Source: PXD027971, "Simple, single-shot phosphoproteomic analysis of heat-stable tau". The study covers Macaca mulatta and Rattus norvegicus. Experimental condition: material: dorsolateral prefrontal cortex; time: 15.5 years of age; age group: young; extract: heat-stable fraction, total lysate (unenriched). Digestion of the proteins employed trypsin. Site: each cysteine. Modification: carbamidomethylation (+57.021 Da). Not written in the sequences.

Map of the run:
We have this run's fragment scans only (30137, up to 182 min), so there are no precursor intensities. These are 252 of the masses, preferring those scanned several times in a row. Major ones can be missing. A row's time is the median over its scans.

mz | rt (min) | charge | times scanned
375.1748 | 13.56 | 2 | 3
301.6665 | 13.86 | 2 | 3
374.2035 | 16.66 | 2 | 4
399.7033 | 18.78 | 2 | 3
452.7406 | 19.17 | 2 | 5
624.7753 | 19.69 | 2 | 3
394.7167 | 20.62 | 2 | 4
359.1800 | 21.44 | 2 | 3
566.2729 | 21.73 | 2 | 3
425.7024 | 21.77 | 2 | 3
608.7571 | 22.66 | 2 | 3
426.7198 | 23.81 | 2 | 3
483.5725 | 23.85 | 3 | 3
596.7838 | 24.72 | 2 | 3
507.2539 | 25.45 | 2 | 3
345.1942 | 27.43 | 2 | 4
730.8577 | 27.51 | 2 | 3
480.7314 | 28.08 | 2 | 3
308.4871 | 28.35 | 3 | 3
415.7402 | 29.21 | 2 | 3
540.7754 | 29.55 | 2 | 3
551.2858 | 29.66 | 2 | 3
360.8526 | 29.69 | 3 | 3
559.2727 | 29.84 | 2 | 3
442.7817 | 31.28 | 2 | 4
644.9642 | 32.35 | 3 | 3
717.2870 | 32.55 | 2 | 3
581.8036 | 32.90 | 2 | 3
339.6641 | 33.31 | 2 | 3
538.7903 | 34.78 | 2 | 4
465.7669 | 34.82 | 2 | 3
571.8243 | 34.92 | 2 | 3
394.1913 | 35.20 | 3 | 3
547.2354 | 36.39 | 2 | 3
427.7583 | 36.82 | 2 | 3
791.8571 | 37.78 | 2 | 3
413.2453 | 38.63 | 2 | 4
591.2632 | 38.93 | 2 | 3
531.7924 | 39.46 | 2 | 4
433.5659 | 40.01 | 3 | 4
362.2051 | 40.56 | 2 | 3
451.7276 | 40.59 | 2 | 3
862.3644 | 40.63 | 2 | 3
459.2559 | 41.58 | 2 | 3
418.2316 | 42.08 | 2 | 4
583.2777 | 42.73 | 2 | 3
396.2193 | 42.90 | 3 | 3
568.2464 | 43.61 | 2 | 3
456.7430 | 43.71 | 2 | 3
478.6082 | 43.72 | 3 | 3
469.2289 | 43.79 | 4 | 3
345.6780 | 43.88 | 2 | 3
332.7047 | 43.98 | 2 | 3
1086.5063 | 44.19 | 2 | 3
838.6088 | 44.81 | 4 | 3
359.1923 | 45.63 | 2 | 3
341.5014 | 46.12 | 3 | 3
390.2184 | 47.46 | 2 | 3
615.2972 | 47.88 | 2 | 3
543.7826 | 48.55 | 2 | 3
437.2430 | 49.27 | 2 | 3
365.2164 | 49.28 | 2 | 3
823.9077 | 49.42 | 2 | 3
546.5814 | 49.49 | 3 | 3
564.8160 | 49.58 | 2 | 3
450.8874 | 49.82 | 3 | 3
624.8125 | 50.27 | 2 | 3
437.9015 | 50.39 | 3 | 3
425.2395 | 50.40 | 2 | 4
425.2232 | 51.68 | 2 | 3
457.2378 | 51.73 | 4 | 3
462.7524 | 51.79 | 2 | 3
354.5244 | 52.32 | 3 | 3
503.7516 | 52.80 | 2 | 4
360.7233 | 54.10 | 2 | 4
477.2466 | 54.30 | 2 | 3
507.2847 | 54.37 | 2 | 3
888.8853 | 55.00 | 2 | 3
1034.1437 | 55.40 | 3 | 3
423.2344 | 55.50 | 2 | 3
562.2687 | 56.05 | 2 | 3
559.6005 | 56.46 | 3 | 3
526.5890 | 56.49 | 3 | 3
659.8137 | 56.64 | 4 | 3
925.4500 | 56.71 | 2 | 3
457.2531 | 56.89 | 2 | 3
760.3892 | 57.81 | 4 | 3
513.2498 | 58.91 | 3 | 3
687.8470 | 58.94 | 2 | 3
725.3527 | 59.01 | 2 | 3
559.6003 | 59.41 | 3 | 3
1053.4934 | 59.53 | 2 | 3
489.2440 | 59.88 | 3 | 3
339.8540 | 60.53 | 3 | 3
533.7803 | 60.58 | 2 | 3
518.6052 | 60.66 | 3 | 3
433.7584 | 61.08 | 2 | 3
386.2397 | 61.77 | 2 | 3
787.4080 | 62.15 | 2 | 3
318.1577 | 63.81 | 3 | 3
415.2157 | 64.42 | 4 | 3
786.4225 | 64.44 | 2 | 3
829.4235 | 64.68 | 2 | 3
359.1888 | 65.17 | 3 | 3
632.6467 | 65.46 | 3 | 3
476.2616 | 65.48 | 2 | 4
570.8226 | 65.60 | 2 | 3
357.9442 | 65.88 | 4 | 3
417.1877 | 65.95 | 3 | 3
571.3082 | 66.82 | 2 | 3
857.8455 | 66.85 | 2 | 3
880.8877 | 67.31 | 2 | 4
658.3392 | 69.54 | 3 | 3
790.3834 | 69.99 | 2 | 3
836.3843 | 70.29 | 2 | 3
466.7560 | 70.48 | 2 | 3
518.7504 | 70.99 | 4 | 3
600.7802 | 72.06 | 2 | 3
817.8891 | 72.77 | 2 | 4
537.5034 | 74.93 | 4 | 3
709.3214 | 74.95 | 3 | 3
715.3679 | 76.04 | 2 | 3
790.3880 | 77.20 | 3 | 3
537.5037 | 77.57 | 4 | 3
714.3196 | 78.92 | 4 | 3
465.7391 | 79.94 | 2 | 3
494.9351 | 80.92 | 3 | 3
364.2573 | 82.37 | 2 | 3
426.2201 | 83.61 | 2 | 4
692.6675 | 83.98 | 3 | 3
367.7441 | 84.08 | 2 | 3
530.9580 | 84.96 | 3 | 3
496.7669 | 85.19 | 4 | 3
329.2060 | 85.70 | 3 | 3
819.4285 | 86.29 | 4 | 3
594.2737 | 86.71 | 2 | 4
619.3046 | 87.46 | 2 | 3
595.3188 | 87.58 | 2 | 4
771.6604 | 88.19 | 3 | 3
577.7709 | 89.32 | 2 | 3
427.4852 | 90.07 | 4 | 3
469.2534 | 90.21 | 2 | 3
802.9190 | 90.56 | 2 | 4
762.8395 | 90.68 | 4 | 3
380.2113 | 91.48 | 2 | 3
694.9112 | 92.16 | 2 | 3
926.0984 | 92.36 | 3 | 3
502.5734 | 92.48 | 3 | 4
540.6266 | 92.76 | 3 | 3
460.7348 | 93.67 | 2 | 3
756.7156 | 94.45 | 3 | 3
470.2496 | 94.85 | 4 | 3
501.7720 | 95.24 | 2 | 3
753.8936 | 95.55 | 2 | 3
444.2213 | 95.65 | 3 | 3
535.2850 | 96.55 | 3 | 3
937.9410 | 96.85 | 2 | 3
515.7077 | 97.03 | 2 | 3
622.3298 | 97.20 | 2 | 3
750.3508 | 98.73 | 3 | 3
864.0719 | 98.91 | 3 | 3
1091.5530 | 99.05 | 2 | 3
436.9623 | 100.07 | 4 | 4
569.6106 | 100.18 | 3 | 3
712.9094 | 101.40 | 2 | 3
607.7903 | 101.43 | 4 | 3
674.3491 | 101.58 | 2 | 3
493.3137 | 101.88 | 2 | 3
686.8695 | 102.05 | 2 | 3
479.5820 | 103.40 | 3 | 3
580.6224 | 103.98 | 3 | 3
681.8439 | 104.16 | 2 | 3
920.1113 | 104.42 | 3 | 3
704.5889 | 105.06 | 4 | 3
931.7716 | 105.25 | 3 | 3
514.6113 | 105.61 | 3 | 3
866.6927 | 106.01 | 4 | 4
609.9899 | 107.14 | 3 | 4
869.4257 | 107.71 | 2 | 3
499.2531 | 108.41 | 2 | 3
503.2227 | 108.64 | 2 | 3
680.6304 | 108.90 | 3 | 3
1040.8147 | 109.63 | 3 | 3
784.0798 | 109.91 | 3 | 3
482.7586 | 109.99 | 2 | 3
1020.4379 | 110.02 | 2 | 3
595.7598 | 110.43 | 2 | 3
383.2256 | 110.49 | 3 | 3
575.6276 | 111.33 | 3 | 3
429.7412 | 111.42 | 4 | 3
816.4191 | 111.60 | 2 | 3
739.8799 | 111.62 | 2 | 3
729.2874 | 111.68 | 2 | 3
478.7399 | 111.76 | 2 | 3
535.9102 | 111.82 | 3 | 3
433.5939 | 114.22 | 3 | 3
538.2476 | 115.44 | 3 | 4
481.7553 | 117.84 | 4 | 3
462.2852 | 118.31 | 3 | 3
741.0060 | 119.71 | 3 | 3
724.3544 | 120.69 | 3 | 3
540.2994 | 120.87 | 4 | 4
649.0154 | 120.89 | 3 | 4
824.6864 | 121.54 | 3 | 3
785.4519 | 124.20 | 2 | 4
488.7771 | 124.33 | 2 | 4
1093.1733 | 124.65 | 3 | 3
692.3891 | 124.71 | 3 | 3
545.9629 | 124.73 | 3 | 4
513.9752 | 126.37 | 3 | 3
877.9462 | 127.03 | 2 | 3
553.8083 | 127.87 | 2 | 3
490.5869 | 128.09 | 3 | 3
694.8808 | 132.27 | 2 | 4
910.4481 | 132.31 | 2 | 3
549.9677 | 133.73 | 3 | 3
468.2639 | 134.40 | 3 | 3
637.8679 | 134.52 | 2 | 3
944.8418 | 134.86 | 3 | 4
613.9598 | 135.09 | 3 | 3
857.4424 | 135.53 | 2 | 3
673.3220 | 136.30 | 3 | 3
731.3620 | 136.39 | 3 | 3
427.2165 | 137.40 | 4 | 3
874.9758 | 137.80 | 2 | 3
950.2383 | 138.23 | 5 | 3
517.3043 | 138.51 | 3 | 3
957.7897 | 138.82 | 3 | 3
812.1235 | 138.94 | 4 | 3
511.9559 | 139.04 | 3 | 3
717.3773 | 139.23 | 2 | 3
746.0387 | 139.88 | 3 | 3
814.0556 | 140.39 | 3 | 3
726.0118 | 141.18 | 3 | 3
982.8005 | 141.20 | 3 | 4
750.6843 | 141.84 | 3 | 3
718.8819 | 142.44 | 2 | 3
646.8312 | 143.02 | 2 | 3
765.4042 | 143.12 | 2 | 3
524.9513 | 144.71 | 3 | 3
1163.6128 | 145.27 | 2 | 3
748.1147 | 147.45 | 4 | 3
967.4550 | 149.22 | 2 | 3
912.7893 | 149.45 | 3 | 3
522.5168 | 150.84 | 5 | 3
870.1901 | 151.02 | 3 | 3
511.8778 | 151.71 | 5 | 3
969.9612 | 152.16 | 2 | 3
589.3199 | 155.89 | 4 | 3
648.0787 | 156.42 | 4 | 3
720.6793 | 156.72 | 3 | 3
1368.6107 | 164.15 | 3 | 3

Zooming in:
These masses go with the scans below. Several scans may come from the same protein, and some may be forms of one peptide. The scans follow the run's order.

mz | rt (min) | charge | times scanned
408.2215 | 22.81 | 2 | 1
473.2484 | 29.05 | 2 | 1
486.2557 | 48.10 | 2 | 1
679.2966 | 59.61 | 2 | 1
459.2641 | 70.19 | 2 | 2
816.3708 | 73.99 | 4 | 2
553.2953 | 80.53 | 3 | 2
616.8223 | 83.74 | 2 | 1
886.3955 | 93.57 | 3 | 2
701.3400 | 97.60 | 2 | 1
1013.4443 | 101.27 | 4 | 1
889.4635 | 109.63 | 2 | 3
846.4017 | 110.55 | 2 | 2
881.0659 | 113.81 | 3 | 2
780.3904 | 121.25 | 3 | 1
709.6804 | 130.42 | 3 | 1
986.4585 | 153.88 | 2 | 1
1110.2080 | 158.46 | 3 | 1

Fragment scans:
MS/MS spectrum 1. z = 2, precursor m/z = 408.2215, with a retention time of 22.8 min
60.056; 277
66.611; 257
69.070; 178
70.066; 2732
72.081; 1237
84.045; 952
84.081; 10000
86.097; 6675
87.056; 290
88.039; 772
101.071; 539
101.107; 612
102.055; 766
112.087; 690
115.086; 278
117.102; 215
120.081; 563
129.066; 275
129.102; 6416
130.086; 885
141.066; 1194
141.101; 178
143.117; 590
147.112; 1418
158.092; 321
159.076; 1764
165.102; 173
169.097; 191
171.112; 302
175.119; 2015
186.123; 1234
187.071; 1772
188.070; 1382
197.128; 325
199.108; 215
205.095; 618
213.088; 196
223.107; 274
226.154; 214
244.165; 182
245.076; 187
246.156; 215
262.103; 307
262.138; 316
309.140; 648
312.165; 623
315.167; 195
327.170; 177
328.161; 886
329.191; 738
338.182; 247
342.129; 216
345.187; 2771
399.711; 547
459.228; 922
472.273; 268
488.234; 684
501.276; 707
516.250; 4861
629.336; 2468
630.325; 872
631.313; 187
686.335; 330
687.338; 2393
Annotated peaks:
y1: 175.119
y3: 329.191
y5: 501.276
y6: 630.325
y7: 687.338
b2: 186.123
b3: 315.167
y1-NH3: 158.092
y3-NH3: 312.165
b2-NH3: 169.097
a1: 101.107
precursor-NH3++: 399.711
immonium P: 70.066
immonium E-H2O: 84.045
immonium K-NH3: 84.081
immonium E: 102.055
immonium R-NH3: 112.087
Proposed peptides:
- KGETAPGR	99%

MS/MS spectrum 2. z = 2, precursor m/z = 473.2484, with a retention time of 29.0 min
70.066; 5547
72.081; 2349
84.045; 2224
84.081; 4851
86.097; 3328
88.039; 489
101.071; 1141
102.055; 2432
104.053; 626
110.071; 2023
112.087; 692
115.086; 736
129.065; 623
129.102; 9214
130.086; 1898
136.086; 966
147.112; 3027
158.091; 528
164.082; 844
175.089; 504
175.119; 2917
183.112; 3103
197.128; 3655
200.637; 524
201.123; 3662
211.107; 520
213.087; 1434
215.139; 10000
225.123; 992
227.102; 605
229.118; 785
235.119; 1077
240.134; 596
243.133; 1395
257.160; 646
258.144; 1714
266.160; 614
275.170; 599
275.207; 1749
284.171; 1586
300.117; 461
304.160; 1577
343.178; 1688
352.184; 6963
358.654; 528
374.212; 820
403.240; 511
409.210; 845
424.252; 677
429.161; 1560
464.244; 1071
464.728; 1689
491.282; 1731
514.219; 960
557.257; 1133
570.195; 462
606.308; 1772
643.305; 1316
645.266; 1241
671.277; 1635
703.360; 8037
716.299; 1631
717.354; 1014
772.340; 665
Annotated peaks:
y1: 147.112
y2: 275.207
y4: 491.282
y5: 606.308
y6: 703.360
y6++: 352.184
b2: 243.133
y1-H2O: 129.102
y1-NH3: 130.086
y6-H2O++: 343.178
b2-H2O: 225.123
a1: 102.055
a2: 215.139
precursor-H2O++: 464.244
internal-PD: 213.087
internal-EK-H2O: 240.134
internal-EK: 258.144
internal-PDS: 300.117
internal-PDSE: 429.161
internal-PDSEK: 557.257
immonium P: 70.066
immonium E-H2O: 84.045
immonium K-NH3: 84.081
immonium L/I: 86.097
immonium D: 88.039
Proposed peptides:
- ELPDSEKK	99%

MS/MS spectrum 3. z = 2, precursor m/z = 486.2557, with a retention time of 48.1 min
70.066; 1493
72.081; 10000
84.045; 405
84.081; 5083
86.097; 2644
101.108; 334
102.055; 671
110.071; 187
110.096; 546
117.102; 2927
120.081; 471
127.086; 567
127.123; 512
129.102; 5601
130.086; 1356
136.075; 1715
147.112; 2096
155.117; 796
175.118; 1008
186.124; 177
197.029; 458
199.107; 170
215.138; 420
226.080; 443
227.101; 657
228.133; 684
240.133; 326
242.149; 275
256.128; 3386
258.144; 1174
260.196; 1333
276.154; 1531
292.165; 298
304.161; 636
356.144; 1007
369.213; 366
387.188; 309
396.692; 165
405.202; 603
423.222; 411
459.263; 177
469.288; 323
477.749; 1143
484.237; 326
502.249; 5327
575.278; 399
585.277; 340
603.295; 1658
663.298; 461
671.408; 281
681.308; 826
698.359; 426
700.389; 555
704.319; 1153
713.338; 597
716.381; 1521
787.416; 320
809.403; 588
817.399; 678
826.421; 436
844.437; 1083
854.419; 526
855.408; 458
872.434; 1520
Annotated peaks:
y1: 147.112
y2: 276.154
y4: 502.249
y5: 603.295
b4: 369.213
y1-H2O: 129.102
y1-NH3: 130.086
y2-H2O: 258.144
y3-H2O: 387.188
y4-H2O: 484.237
internal-SAP: 256.128
internal-PEE: 356.144
immonium P: 70.066
immonium E-H2O: 84.045
immonium K-NH3: 84.081
immonium L/I: 86.097
immonium K: 101.108
immonium E: 102.055
Proposed peptides:
- ISAPTPEEK	85%

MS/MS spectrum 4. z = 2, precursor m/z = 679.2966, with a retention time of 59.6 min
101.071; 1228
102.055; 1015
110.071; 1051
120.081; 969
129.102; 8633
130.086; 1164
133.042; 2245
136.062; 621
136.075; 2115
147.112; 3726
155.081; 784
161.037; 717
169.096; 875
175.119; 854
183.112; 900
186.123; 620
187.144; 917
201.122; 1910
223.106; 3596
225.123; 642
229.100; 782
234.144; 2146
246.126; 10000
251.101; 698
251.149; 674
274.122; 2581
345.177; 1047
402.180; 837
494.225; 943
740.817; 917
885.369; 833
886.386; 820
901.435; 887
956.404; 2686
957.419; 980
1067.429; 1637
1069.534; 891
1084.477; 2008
Annotated peaks:
y1: 147.112
y2: 234.144
y4: 494.225
y7: 885.369
y8: 956.404
y9: 1084.477
b2: 274.122
b3: 402.180
y1-H2O: 129.102
y1-NH3: 130.086
y3-H2O: 345.177
y9-NH3: 1067.429
a1: 133.042
a2: 246.126
immonium Q: 101.071
immonium E: 102.055
immonium Y: 136.075
Proposed peptides:
- CLQANNYMESK	99%

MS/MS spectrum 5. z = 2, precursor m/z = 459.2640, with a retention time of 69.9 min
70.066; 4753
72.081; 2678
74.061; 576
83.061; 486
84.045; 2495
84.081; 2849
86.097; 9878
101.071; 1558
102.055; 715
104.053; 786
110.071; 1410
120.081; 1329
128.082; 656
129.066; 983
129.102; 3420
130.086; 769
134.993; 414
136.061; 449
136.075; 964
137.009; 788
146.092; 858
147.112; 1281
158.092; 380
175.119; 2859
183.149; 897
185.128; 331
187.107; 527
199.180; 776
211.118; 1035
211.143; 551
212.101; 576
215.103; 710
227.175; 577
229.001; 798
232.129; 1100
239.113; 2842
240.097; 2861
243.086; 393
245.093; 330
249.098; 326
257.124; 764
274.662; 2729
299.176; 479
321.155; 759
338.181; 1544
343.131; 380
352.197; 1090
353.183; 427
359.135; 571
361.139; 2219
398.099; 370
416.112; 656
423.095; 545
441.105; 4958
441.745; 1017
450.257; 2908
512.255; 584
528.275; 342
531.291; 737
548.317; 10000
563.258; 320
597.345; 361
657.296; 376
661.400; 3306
Annotated peaks:
y1: 175.119
y2: 338.181
y4: 548.317
y4++: 274.662
y5: 661.400
b2: 257.124
y1-NH3: 158.092
y2-NH3: 321.155
y4-NH3: 531.291
b2-H2O: 239.113
b2-NH3: 240.097
b3-H2O: 352.197
b3-NH3: 353.183
a1: 101.071
precursor-H2O++: 450.257
internal-LP-CO: 183.149
internal-LP: 211.143
immonium P: 70.066
immonium Q-NH3: 84.045
immonium L/I: 86.097
immonium Y: 136.075
Proposed peptides:
- QQLPIYR	98%

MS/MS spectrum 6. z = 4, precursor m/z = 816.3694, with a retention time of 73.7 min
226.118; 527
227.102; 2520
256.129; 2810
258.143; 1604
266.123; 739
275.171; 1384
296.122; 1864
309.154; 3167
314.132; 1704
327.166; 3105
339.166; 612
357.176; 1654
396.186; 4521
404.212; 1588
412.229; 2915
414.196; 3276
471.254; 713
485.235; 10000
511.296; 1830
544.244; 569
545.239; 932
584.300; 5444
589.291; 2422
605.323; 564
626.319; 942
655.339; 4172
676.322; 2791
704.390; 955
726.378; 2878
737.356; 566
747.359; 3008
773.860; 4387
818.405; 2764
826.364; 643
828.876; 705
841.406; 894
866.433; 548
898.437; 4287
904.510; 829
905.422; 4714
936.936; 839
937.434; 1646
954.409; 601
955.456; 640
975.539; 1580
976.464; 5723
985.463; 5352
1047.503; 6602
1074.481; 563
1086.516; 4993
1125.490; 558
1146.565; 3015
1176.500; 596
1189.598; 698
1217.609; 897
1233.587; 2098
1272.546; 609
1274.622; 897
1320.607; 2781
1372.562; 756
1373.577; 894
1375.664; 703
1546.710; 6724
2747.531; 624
Annotated peaks:
y2: 275.171
y3: 412.229
y4: 511.296
y5: 626.319
y7: 841.406
y8: 898.437
y9: 985.463
y10: 1086.516
y11: 1233.587
y12: 1320.607
y14: 1546.710
y14++: 773.860
y17++: 936.936
b8: 826.364
b9: 954.409
y2-NH3: 258.143
y6-NH3: 737.356
y15-H2O++: 828.876
b11-NH3: 1125.490
b13-H2O: 1372.562
b13-NH3: 1373.577
internal-PES-H2O: 296.122
internal-PTQ-H2O: 309.154
internal-PES: 314.132
internal-PTQ: 327.166
y17++ M+1: 937.434
Proposed peptides:
- TNSDSALHQSTM[+15.9949]TPTQPESFTSGSQDVHQK	90%

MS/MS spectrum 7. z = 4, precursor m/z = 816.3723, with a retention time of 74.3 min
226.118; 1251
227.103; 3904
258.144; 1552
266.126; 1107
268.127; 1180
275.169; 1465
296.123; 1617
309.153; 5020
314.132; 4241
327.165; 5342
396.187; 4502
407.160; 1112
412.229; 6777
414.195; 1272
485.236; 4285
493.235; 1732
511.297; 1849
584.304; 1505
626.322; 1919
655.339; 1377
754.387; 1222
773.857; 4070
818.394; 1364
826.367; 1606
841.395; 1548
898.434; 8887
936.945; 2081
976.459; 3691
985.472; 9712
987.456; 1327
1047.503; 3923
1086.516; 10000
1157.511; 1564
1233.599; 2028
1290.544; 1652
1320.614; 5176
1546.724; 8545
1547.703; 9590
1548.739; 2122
Same precursor as scan 6. The peaks in common include that scan's y8, y9, y10, y11, y12, y14, y14++ and y17++.
Annotated peaks:
y2: 275.169
y3: 412.229
y4: 511.297
y5: 626.322
y6: 754.387
y8: 898.434
y9: 985.472
y9++: 493.235
y10: 1086.516
y11: 1233.599
y12: 1320.614
y14: 1546.724
y14++: 773.857
y17++: 936.945
y18++: 987.456
b8: 826.367
y2-NH3: 258.144
internal-QP: 226.118
internal-PE: 227.103
internal-HQ: 266.126
internal-PES-H2O: 296.123
internal-PTQ-H2O: 309.153
internal-PES: 314.132
internal-PTQ: 327.165
Proposed peptides:
- TNSDSALHQSTM[+15.9949]TPTQPESFTSGSQDVHQK	90%

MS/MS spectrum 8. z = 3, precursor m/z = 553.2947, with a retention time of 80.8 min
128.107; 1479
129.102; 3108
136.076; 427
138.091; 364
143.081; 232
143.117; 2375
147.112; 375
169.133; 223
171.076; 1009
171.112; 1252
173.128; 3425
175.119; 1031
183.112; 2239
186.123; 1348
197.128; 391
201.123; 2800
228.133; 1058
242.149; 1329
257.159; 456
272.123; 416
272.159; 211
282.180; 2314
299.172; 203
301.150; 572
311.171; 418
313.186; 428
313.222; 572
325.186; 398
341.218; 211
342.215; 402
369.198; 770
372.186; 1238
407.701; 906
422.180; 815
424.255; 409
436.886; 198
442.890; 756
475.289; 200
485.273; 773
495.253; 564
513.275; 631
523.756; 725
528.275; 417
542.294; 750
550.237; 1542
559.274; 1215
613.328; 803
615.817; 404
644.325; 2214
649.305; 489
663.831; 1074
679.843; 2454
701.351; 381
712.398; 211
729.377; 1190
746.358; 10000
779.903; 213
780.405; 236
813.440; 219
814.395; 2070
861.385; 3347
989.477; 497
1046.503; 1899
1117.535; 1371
Annotated peaks:
y1: 175.119
y3: 422.180
y4: 550.237
y5: 649.305
y6: 746.358
y7: 861.385
y8: 989.477
y9: 1046.503
y9++: 523.756
y10: 1117.535
y10++: 559.274
y11++: 615.817
y12++: 644.325
y13++: 679.843
y14++: 729.377
y15++: 779.903
b2: 201.123
b2-H2O: 183.112
b3-H2O: 282.180
a2: 173.128
internal-VA-CO: 143.117
internal-PV-CO: 169.133
internal-VA: 171.112
internal-GK: 186.123
internal-PV: 197.128
internal-VQ: 228.133
internal-AGL: 242.149
internal-AGK: 257.159
internal-TVA: 272.159
internal-GLAG: 299.172
internal-GKD: 301.150
internal-AGLA: 313.186
internal-PVQ: 325.186
internal-VAGL: 341.218
internal-AGKD: 372.186
y15++ M+1: 780.405
Proposed peptides:
- VTVAGLAGKDPVQCSR	99%

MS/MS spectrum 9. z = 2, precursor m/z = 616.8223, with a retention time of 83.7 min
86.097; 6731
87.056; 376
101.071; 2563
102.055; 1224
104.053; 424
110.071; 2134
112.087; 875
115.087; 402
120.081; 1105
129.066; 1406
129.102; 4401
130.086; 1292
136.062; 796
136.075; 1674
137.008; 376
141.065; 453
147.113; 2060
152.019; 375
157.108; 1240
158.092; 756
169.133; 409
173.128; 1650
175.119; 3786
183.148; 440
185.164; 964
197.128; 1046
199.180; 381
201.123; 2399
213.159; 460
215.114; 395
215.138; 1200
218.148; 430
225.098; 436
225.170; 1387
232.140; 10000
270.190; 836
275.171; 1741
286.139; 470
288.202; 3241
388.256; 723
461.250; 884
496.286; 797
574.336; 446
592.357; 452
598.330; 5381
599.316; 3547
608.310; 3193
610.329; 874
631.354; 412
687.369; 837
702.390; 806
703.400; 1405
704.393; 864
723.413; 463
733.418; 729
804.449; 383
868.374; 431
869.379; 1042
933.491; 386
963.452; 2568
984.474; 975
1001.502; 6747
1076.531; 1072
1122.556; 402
Annotated peaks:
y1: 175.119
y2: 232.140
y8: 963.452
y9: 1076.531
b2: 270.190
b4: 496.286
b5: 610.329
b6: 723.413
b8: 1001.502
y1-H2O: 157.108
y1-NH3: 158.092
y2-NH3: 215.114
b8-NH3: 984.474
precursor-NH3++: 608.310
immonium L/I: 86.097
immonium N: 87.056
immonium E: 102.055
immonium R-NH3: 112.087
immonium Y: 136.075
Proposed peptides:
- RLPENLYN[+0.9840]GR	99%

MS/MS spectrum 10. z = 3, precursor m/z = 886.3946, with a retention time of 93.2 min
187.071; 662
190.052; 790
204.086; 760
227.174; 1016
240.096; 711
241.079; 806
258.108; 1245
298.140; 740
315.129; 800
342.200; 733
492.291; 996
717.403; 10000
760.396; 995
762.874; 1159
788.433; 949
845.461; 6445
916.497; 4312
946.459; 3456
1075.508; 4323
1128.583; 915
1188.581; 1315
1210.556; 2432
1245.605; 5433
Annotated peaks:
y4: 492.291
y6: 717.403
y7: 788.433
y8: 845.461
y9: 916.497
b2: 187.071
b3: 315.129
y11-CH4SO: 1128.583
internal-EQ-H2O: 240.096
internal-EQ: 258.108
Proposed peptides:
- GEQEYSQQKEEEEM[+15.9949]AGAPQGLFR	90%

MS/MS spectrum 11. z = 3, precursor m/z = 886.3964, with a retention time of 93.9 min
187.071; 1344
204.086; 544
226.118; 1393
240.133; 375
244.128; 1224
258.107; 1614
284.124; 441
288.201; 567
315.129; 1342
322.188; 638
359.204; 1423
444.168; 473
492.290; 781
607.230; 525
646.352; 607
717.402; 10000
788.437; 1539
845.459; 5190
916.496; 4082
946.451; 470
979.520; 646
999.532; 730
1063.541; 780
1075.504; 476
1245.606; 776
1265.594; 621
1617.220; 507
The same precursor as scan 10. Recurring here: scan 10's b2, b3, y4, y6, y7, y8 and y9.
Annotated peaks:
y2: 322.188
y4: 492.290
y6: 717.402
y6++: 359.204
y7: 788.437
y8: 845.459
y9: 916.496
y10: 1063.541
b2: 187.071
b3: 315.129
b4: 444.168
b5: 607.230
y10-CH4SO: 999.532
internal-PQ: 226.118
internal-EQ: 258.107
Proposed peptides:
- GEQEYSQQKEEEEM[+15.9949]AGAPQGLFR	99%

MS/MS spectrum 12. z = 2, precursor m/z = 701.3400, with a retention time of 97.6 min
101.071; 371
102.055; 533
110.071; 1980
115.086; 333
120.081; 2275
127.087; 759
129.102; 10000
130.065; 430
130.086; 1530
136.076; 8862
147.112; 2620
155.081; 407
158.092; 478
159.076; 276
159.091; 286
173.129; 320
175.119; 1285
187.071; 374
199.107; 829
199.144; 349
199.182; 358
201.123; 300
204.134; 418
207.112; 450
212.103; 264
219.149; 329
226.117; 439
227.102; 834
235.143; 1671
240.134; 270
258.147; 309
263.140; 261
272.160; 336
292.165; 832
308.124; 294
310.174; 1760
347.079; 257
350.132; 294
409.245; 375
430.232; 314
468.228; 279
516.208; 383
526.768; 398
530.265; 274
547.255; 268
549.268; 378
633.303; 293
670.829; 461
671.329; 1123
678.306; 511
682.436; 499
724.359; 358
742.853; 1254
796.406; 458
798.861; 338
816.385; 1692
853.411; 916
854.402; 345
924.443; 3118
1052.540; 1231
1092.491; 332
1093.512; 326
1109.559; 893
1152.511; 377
Annotated peaks:
y1: 147.112
y2: 310.174
y3: 409.245
y5: 724.359
y6: 853.411
y7: 924.443
y8: 1052.540
y8++: 526.768
b2: 187.071
b3: 350.132
b5: 549.268
b6: 678.306
b9: 1092.491
y1-H2O: 129.102
y1-NH3: 130.086
y2-H2O: 292.165
a2: 159.076
internal-AEWE: 516.208
immonium E: 102.055
immonium Y: 136.076
immonium W: 159.091
Proposed peptides:
- DAYKAEWEVYK	99%

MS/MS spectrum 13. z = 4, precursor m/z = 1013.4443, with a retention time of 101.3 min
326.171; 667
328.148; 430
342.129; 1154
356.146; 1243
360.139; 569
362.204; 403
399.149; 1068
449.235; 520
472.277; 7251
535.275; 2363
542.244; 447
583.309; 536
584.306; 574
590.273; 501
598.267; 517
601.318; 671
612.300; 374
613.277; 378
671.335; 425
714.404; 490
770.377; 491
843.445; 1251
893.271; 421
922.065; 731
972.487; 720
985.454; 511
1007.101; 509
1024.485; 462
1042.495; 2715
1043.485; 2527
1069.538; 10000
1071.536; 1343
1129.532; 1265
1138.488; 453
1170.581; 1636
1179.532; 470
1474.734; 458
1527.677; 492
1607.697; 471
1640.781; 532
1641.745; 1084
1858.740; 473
Annotated peaks: nothing assigned
Proposed peptides: no peptide assigned

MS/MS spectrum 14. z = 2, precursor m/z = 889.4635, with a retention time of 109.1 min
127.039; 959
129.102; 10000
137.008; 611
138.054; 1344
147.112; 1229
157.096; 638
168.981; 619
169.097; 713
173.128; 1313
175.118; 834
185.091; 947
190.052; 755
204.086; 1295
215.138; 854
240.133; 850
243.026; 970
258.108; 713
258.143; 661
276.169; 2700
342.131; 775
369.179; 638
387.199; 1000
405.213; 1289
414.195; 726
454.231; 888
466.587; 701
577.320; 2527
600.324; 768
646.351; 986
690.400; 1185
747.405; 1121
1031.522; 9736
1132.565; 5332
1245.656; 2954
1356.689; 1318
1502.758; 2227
Annotated peaks:
y1: 147.112
y5: 577.320
y6: 690.400
y9: 1031.522
y10: 1132.565
y11: 1245.656
b2: 276.169
b3: 405.213
b5: 646.351
b6: 747.405
b13: 1502.758
y1-H2O: 129.102
y2-H2O: 258.143
y12-NH3: 1356.689
b3-H2O: 387.199
internal-LT: 215.138
internal-EQ: 258.108
Proposed peptides:
- FKEQLTPDEITSLEK	99%

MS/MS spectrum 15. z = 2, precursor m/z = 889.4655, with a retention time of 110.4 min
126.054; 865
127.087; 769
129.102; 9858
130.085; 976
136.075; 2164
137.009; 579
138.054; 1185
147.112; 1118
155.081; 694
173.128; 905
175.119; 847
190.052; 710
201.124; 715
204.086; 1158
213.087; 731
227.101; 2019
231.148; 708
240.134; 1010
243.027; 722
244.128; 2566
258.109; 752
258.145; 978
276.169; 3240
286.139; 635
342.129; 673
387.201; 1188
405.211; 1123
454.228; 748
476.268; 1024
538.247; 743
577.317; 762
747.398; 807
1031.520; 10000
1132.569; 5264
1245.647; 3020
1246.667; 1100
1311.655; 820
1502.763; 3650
The same precursor as scan 14. Shared peaks include scan 14's b3, b6, b13, y1, y5, y9, y10 and y11.
Annotated peaks:
y1: 147.112
y4: 476.268
y5: 577.317
y9: 1031.520
y10: 1132.569
y11: 1245.647
b2: 276.169
b3: 405.211
b6: 747.398
b13: 1502.763
y1-H2O: 129.102
y1-NH3: 130.085
y2-H2O: 258.145
b3-H2O: 387.201
internal-SL-CO: 173.128
internal-SL: 201.124
internal-PD: 213.087
internal-EQ: 258.109
internal-PDE: 342.129
Proposed peptides:
- FKEQLTPDEITSLEK	99%

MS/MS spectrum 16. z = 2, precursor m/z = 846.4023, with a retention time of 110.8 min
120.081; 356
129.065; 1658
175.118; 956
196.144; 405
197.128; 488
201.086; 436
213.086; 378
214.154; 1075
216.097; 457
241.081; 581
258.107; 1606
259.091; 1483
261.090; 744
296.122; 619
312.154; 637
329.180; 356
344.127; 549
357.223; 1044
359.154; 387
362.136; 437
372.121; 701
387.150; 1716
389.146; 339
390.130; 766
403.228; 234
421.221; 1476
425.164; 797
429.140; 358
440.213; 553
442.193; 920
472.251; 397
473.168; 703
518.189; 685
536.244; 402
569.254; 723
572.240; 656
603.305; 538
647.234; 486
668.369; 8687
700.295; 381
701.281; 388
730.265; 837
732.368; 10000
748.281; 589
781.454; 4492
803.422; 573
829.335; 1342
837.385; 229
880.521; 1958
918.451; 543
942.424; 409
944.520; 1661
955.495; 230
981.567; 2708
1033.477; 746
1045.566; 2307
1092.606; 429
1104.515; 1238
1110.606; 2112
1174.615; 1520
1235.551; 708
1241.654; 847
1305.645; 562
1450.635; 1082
Annotated peaks: nothing assigned
Proposed peptides: no peptide assigned

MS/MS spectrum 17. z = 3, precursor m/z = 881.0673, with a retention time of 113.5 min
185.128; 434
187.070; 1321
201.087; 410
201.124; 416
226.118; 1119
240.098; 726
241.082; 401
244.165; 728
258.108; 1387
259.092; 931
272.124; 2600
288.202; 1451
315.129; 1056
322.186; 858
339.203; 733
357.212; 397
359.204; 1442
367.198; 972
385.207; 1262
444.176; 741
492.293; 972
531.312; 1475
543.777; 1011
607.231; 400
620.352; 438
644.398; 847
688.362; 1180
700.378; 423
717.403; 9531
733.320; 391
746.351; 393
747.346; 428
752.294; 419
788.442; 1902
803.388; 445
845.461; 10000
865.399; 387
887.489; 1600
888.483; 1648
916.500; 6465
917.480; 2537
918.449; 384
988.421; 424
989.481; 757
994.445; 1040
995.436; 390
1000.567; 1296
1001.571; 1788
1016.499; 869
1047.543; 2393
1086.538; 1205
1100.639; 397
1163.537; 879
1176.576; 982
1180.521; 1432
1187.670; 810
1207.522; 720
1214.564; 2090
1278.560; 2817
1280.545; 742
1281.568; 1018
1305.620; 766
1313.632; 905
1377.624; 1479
Compared with scan 10, this peptide measures about 15.98 Da lighter. The peaks in common include that scan's b2, b3, y4, y6, y7, y8 and y9.
Annotated peaks:
y2: 322.186
y4: 492.293
y5: 620.352
y6: 717.403
y6++: 359.204
y7: 788.442
y8: 845.461
y9: 916.500
y10: 1047.543
y11: 1176.576
y12: 1305.620
b2: 187.070
b3: 315.129
b4: 444.176
b5: 607.231
b10: 1207.522
b12++: 733.320
y6-NH3: 700.378
internal-PQ: 226.118
internal-EQ-H2O: 240.098
internal-EE-H2O: 241.082
internal-EQ: 258.108
internal-EE: 259.092
Proposed peptides:
- GEQEYSQQKEEEEMAGAPQGLFR	99%

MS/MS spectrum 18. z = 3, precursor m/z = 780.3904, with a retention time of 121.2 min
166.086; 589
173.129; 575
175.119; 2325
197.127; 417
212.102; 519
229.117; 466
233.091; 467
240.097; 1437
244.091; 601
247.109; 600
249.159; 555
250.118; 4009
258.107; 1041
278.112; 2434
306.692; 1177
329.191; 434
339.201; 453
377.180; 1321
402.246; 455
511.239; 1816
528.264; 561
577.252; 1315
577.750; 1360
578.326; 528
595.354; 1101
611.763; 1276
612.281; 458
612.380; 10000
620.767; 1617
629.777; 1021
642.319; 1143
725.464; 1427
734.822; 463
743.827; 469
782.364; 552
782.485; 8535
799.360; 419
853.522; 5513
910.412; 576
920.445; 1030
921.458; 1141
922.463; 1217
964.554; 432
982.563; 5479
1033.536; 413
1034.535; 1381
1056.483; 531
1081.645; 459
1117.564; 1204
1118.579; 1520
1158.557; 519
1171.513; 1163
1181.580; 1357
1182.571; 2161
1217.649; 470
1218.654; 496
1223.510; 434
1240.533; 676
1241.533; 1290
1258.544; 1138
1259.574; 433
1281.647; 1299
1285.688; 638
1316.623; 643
Annotated peaks:
y1: 175.119
y3: 402.246
y5: 612.380
y5++: 306.692
y6: 725.464
y7: 782.485
y8: 853.522
y9: 982.563
y10: 1081.645
b4: 528.264
b9: 1056.483
b10: 1171.513
b11: 1258.544
b11++: 629.777
b13++: 743.827
y5-NH3: 595.354
y9-H2O: 964.554
b4-NH3: 511.239
b7-NH3: 782.364
b8-NH3: 910.412
b10-H2O++: 577.252
b10-NH3++: 577.750
b11-H2O: 1240.533
b11-H2O++: 620.767
b13-H2O++: 734.822
internal-VE: 229.117
internal-QE-H2O: 240.097
internal-QE: 258.107
internal-PLQ: 339.201
Proposed peptides:
- QGWRPSSQEDSVEAGLPLQVR	90%

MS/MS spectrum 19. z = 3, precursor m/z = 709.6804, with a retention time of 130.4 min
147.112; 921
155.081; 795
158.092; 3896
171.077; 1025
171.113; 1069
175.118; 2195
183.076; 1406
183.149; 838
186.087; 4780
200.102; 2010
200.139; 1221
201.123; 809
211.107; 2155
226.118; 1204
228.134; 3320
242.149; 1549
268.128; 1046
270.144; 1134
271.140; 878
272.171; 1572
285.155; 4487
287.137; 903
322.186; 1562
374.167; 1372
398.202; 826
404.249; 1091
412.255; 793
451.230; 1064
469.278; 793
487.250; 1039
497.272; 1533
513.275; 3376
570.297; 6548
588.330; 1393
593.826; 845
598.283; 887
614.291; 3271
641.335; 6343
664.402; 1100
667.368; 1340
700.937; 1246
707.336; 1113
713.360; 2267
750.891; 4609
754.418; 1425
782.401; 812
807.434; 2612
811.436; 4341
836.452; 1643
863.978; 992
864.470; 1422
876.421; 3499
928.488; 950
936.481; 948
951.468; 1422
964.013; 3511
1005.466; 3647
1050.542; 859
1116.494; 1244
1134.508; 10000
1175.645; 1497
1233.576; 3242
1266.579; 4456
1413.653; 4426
Annotated peaks:
y1: 147.112
y3: 404.249
y5: 664.402
y7: 836.452
y11: 1266.579
y12: 1413.653
y12++: 707.336
b2: 228.134
b5: 487.250
y18-H2O++: 1005.466
b2-NH3: 211.107
b4-H2O: 398.202
a2: 200.139
Proposed peptides:
- VQSTANIFGDEEGDLFKEK	90%
Probable second peptide in the scan: NAVEEYVYEFR, 2+, precursor 709.83. Ions: y1 175.118, b2 186.087, b3 285.155, y2 322.186, y3 451.230, y4 614.291, y5 713.360, y6 876.421, y8 1134.508, y9 1233.576

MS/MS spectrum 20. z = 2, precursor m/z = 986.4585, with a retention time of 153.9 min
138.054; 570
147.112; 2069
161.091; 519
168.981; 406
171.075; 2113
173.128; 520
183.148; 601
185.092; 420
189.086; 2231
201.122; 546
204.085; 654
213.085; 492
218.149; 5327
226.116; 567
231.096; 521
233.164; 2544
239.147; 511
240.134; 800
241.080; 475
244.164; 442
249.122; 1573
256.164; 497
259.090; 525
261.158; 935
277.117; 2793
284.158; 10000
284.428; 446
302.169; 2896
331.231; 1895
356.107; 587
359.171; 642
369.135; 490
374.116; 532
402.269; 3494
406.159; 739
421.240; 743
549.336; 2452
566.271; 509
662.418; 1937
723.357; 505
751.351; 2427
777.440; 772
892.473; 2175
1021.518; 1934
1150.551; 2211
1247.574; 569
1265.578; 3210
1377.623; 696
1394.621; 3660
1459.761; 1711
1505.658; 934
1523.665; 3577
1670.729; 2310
Annotated peaks:
y1: 147.112
y2: 218.149
y3: 331.231
y4: 402.269
y5: 549.336
y6: 662.418
y7: 777.440
y8: 892.473
y9: 1021.518
y10: 1150.551
y11: 1265.578
y12: 1394.621
y13: 1523.665
y14: 1670.729
b2: 189.086
b3: 302.169
y2-NH3: 201.122
y11-H2O: 1247.574
y13-H2O: 1505.658
b2-H2O: 171.075
b3-H2O: 284.158
a2: 161.091
internal-EE-CO: 231.096
internal-LF-CO: 233.164
internal-EE-H2O: 241.080
internal-FE-CO: 249.122
internal-AIA: 256.164
internal-EE: 259.090
internal-LF: 261.158
internal-FE: 277.117
internal-EED-H2O: 356.107
internal-EED: 374.116
internal-FEE: 406.159
Proposed peptides:
- TSLFEEDEEDDLFAIAK	99%

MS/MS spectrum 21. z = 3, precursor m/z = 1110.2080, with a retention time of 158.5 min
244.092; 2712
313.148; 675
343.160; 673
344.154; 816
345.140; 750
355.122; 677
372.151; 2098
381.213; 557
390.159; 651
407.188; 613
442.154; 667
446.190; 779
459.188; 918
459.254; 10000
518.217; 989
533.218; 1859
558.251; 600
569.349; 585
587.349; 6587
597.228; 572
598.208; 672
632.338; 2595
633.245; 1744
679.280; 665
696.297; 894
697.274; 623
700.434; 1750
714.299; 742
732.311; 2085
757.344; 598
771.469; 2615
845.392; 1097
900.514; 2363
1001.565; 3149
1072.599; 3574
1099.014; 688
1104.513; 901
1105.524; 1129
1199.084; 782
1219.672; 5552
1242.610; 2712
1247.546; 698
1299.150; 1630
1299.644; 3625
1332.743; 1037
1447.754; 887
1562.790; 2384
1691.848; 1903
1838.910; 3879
Annotated peaks:
y4: 459.254
y5: 587.349
y6: 700.434
y7: 771.469
y8: 900.514
y9: 1001.565
y10: 1072.599
y11: 1219.672
y12: 1332.743
y13: 1447.754
y14: 1562.790
y15: 1691.848
y16: 1838.910
y21++: 1199.084
y22++: 1242.610
y23++: 1299.150
b4: 390.159
b5: 518.217
b6: 633.245
b7: 732.311
b8: 845.392
y5-H2O: 569.349
b3-H2O: 244.092
b4-H2O: 372.151
b7-H2O: 714.299
precursor-NH3+++: 1104.513
internal-PSQ: 313.148
internal-QDV: 343.160
internal-SQQ: 344.154
internal-TQD: 345.140
internal-TTQD: 446.190
y23++ M+1: 1299.644
Proposed peptides:
- SSSQQDVISTTQDIFEDDIFATEAIKPSQK	99%

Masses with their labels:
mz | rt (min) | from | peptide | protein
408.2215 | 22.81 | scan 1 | KGETAPGR | CHGA
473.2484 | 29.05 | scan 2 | ELPDSEKK | TFAM
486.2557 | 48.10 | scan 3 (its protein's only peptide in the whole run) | ISAPTPEEK | Cyth1 (rests on one peptide)
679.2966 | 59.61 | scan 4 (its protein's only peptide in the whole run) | CLQANNYMESK | MTCP1NB (rests on one peptide)
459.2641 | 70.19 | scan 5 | QQLPIYR | TFAM
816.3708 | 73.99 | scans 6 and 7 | TNSDSALHQSTM[+15.9949]TPTQPESFTSGSQDVHQK | CRTC1
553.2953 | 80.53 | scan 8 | VTVAGLAGKDPVQCSR | PARK7
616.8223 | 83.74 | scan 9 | RLPENLYN[+0.9840]GR | Cytochrome b-c1 complex subunit 7 (G7MZT3)
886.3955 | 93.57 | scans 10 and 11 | GEQEYSQQKEEEEM[+15.9949]AGAPQGLFR | CHGA
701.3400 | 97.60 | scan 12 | DAYKAEWEVYK | TFAM
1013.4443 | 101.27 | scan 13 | unassigned | -
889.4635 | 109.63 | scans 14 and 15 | FKEQLTPDEITSLEK | TFAM
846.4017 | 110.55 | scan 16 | unassigned | -
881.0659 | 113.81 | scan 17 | GEQEYSQQKEEEEMAGAPQGLFR | CHGA
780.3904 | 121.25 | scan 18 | QGWRPSSQEDSVEAGLPLQVR | CHGA
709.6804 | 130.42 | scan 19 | VQSTANIFGDEEGDLFKEK | FAM21A
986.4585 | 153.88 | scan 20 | TSLFEEDEEDDLFAIAK | FAM21A
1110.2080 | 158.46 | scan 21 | SSSQQDVISTTQDIFEDDIFATEAIKPSQK | FAM21A

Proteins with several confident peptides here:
- Scans 1, 10, 11, 17 and 18: 3 peptides of Chromogranin-A (CHGA, H9FPA7). These scans cover residues 266-273, 297-319 and 393-413 of its 458 residues.
- Scans 2, 5, 12, 14 and 15: 4 peptides of Transcription factor A, mitochondrial (TFAM, F7FXP0). These scans cover residues 63-69, 90-97, 101-111 and 117-131 of its 248 residues.
- Scans 19, 20 and 21: 3 peptides of WASH complex subunit FAM21A (FAM21A, H9Z8S6). These scans cover residues 474-492, 660-676 and 1215-1244 of its 1335 residues.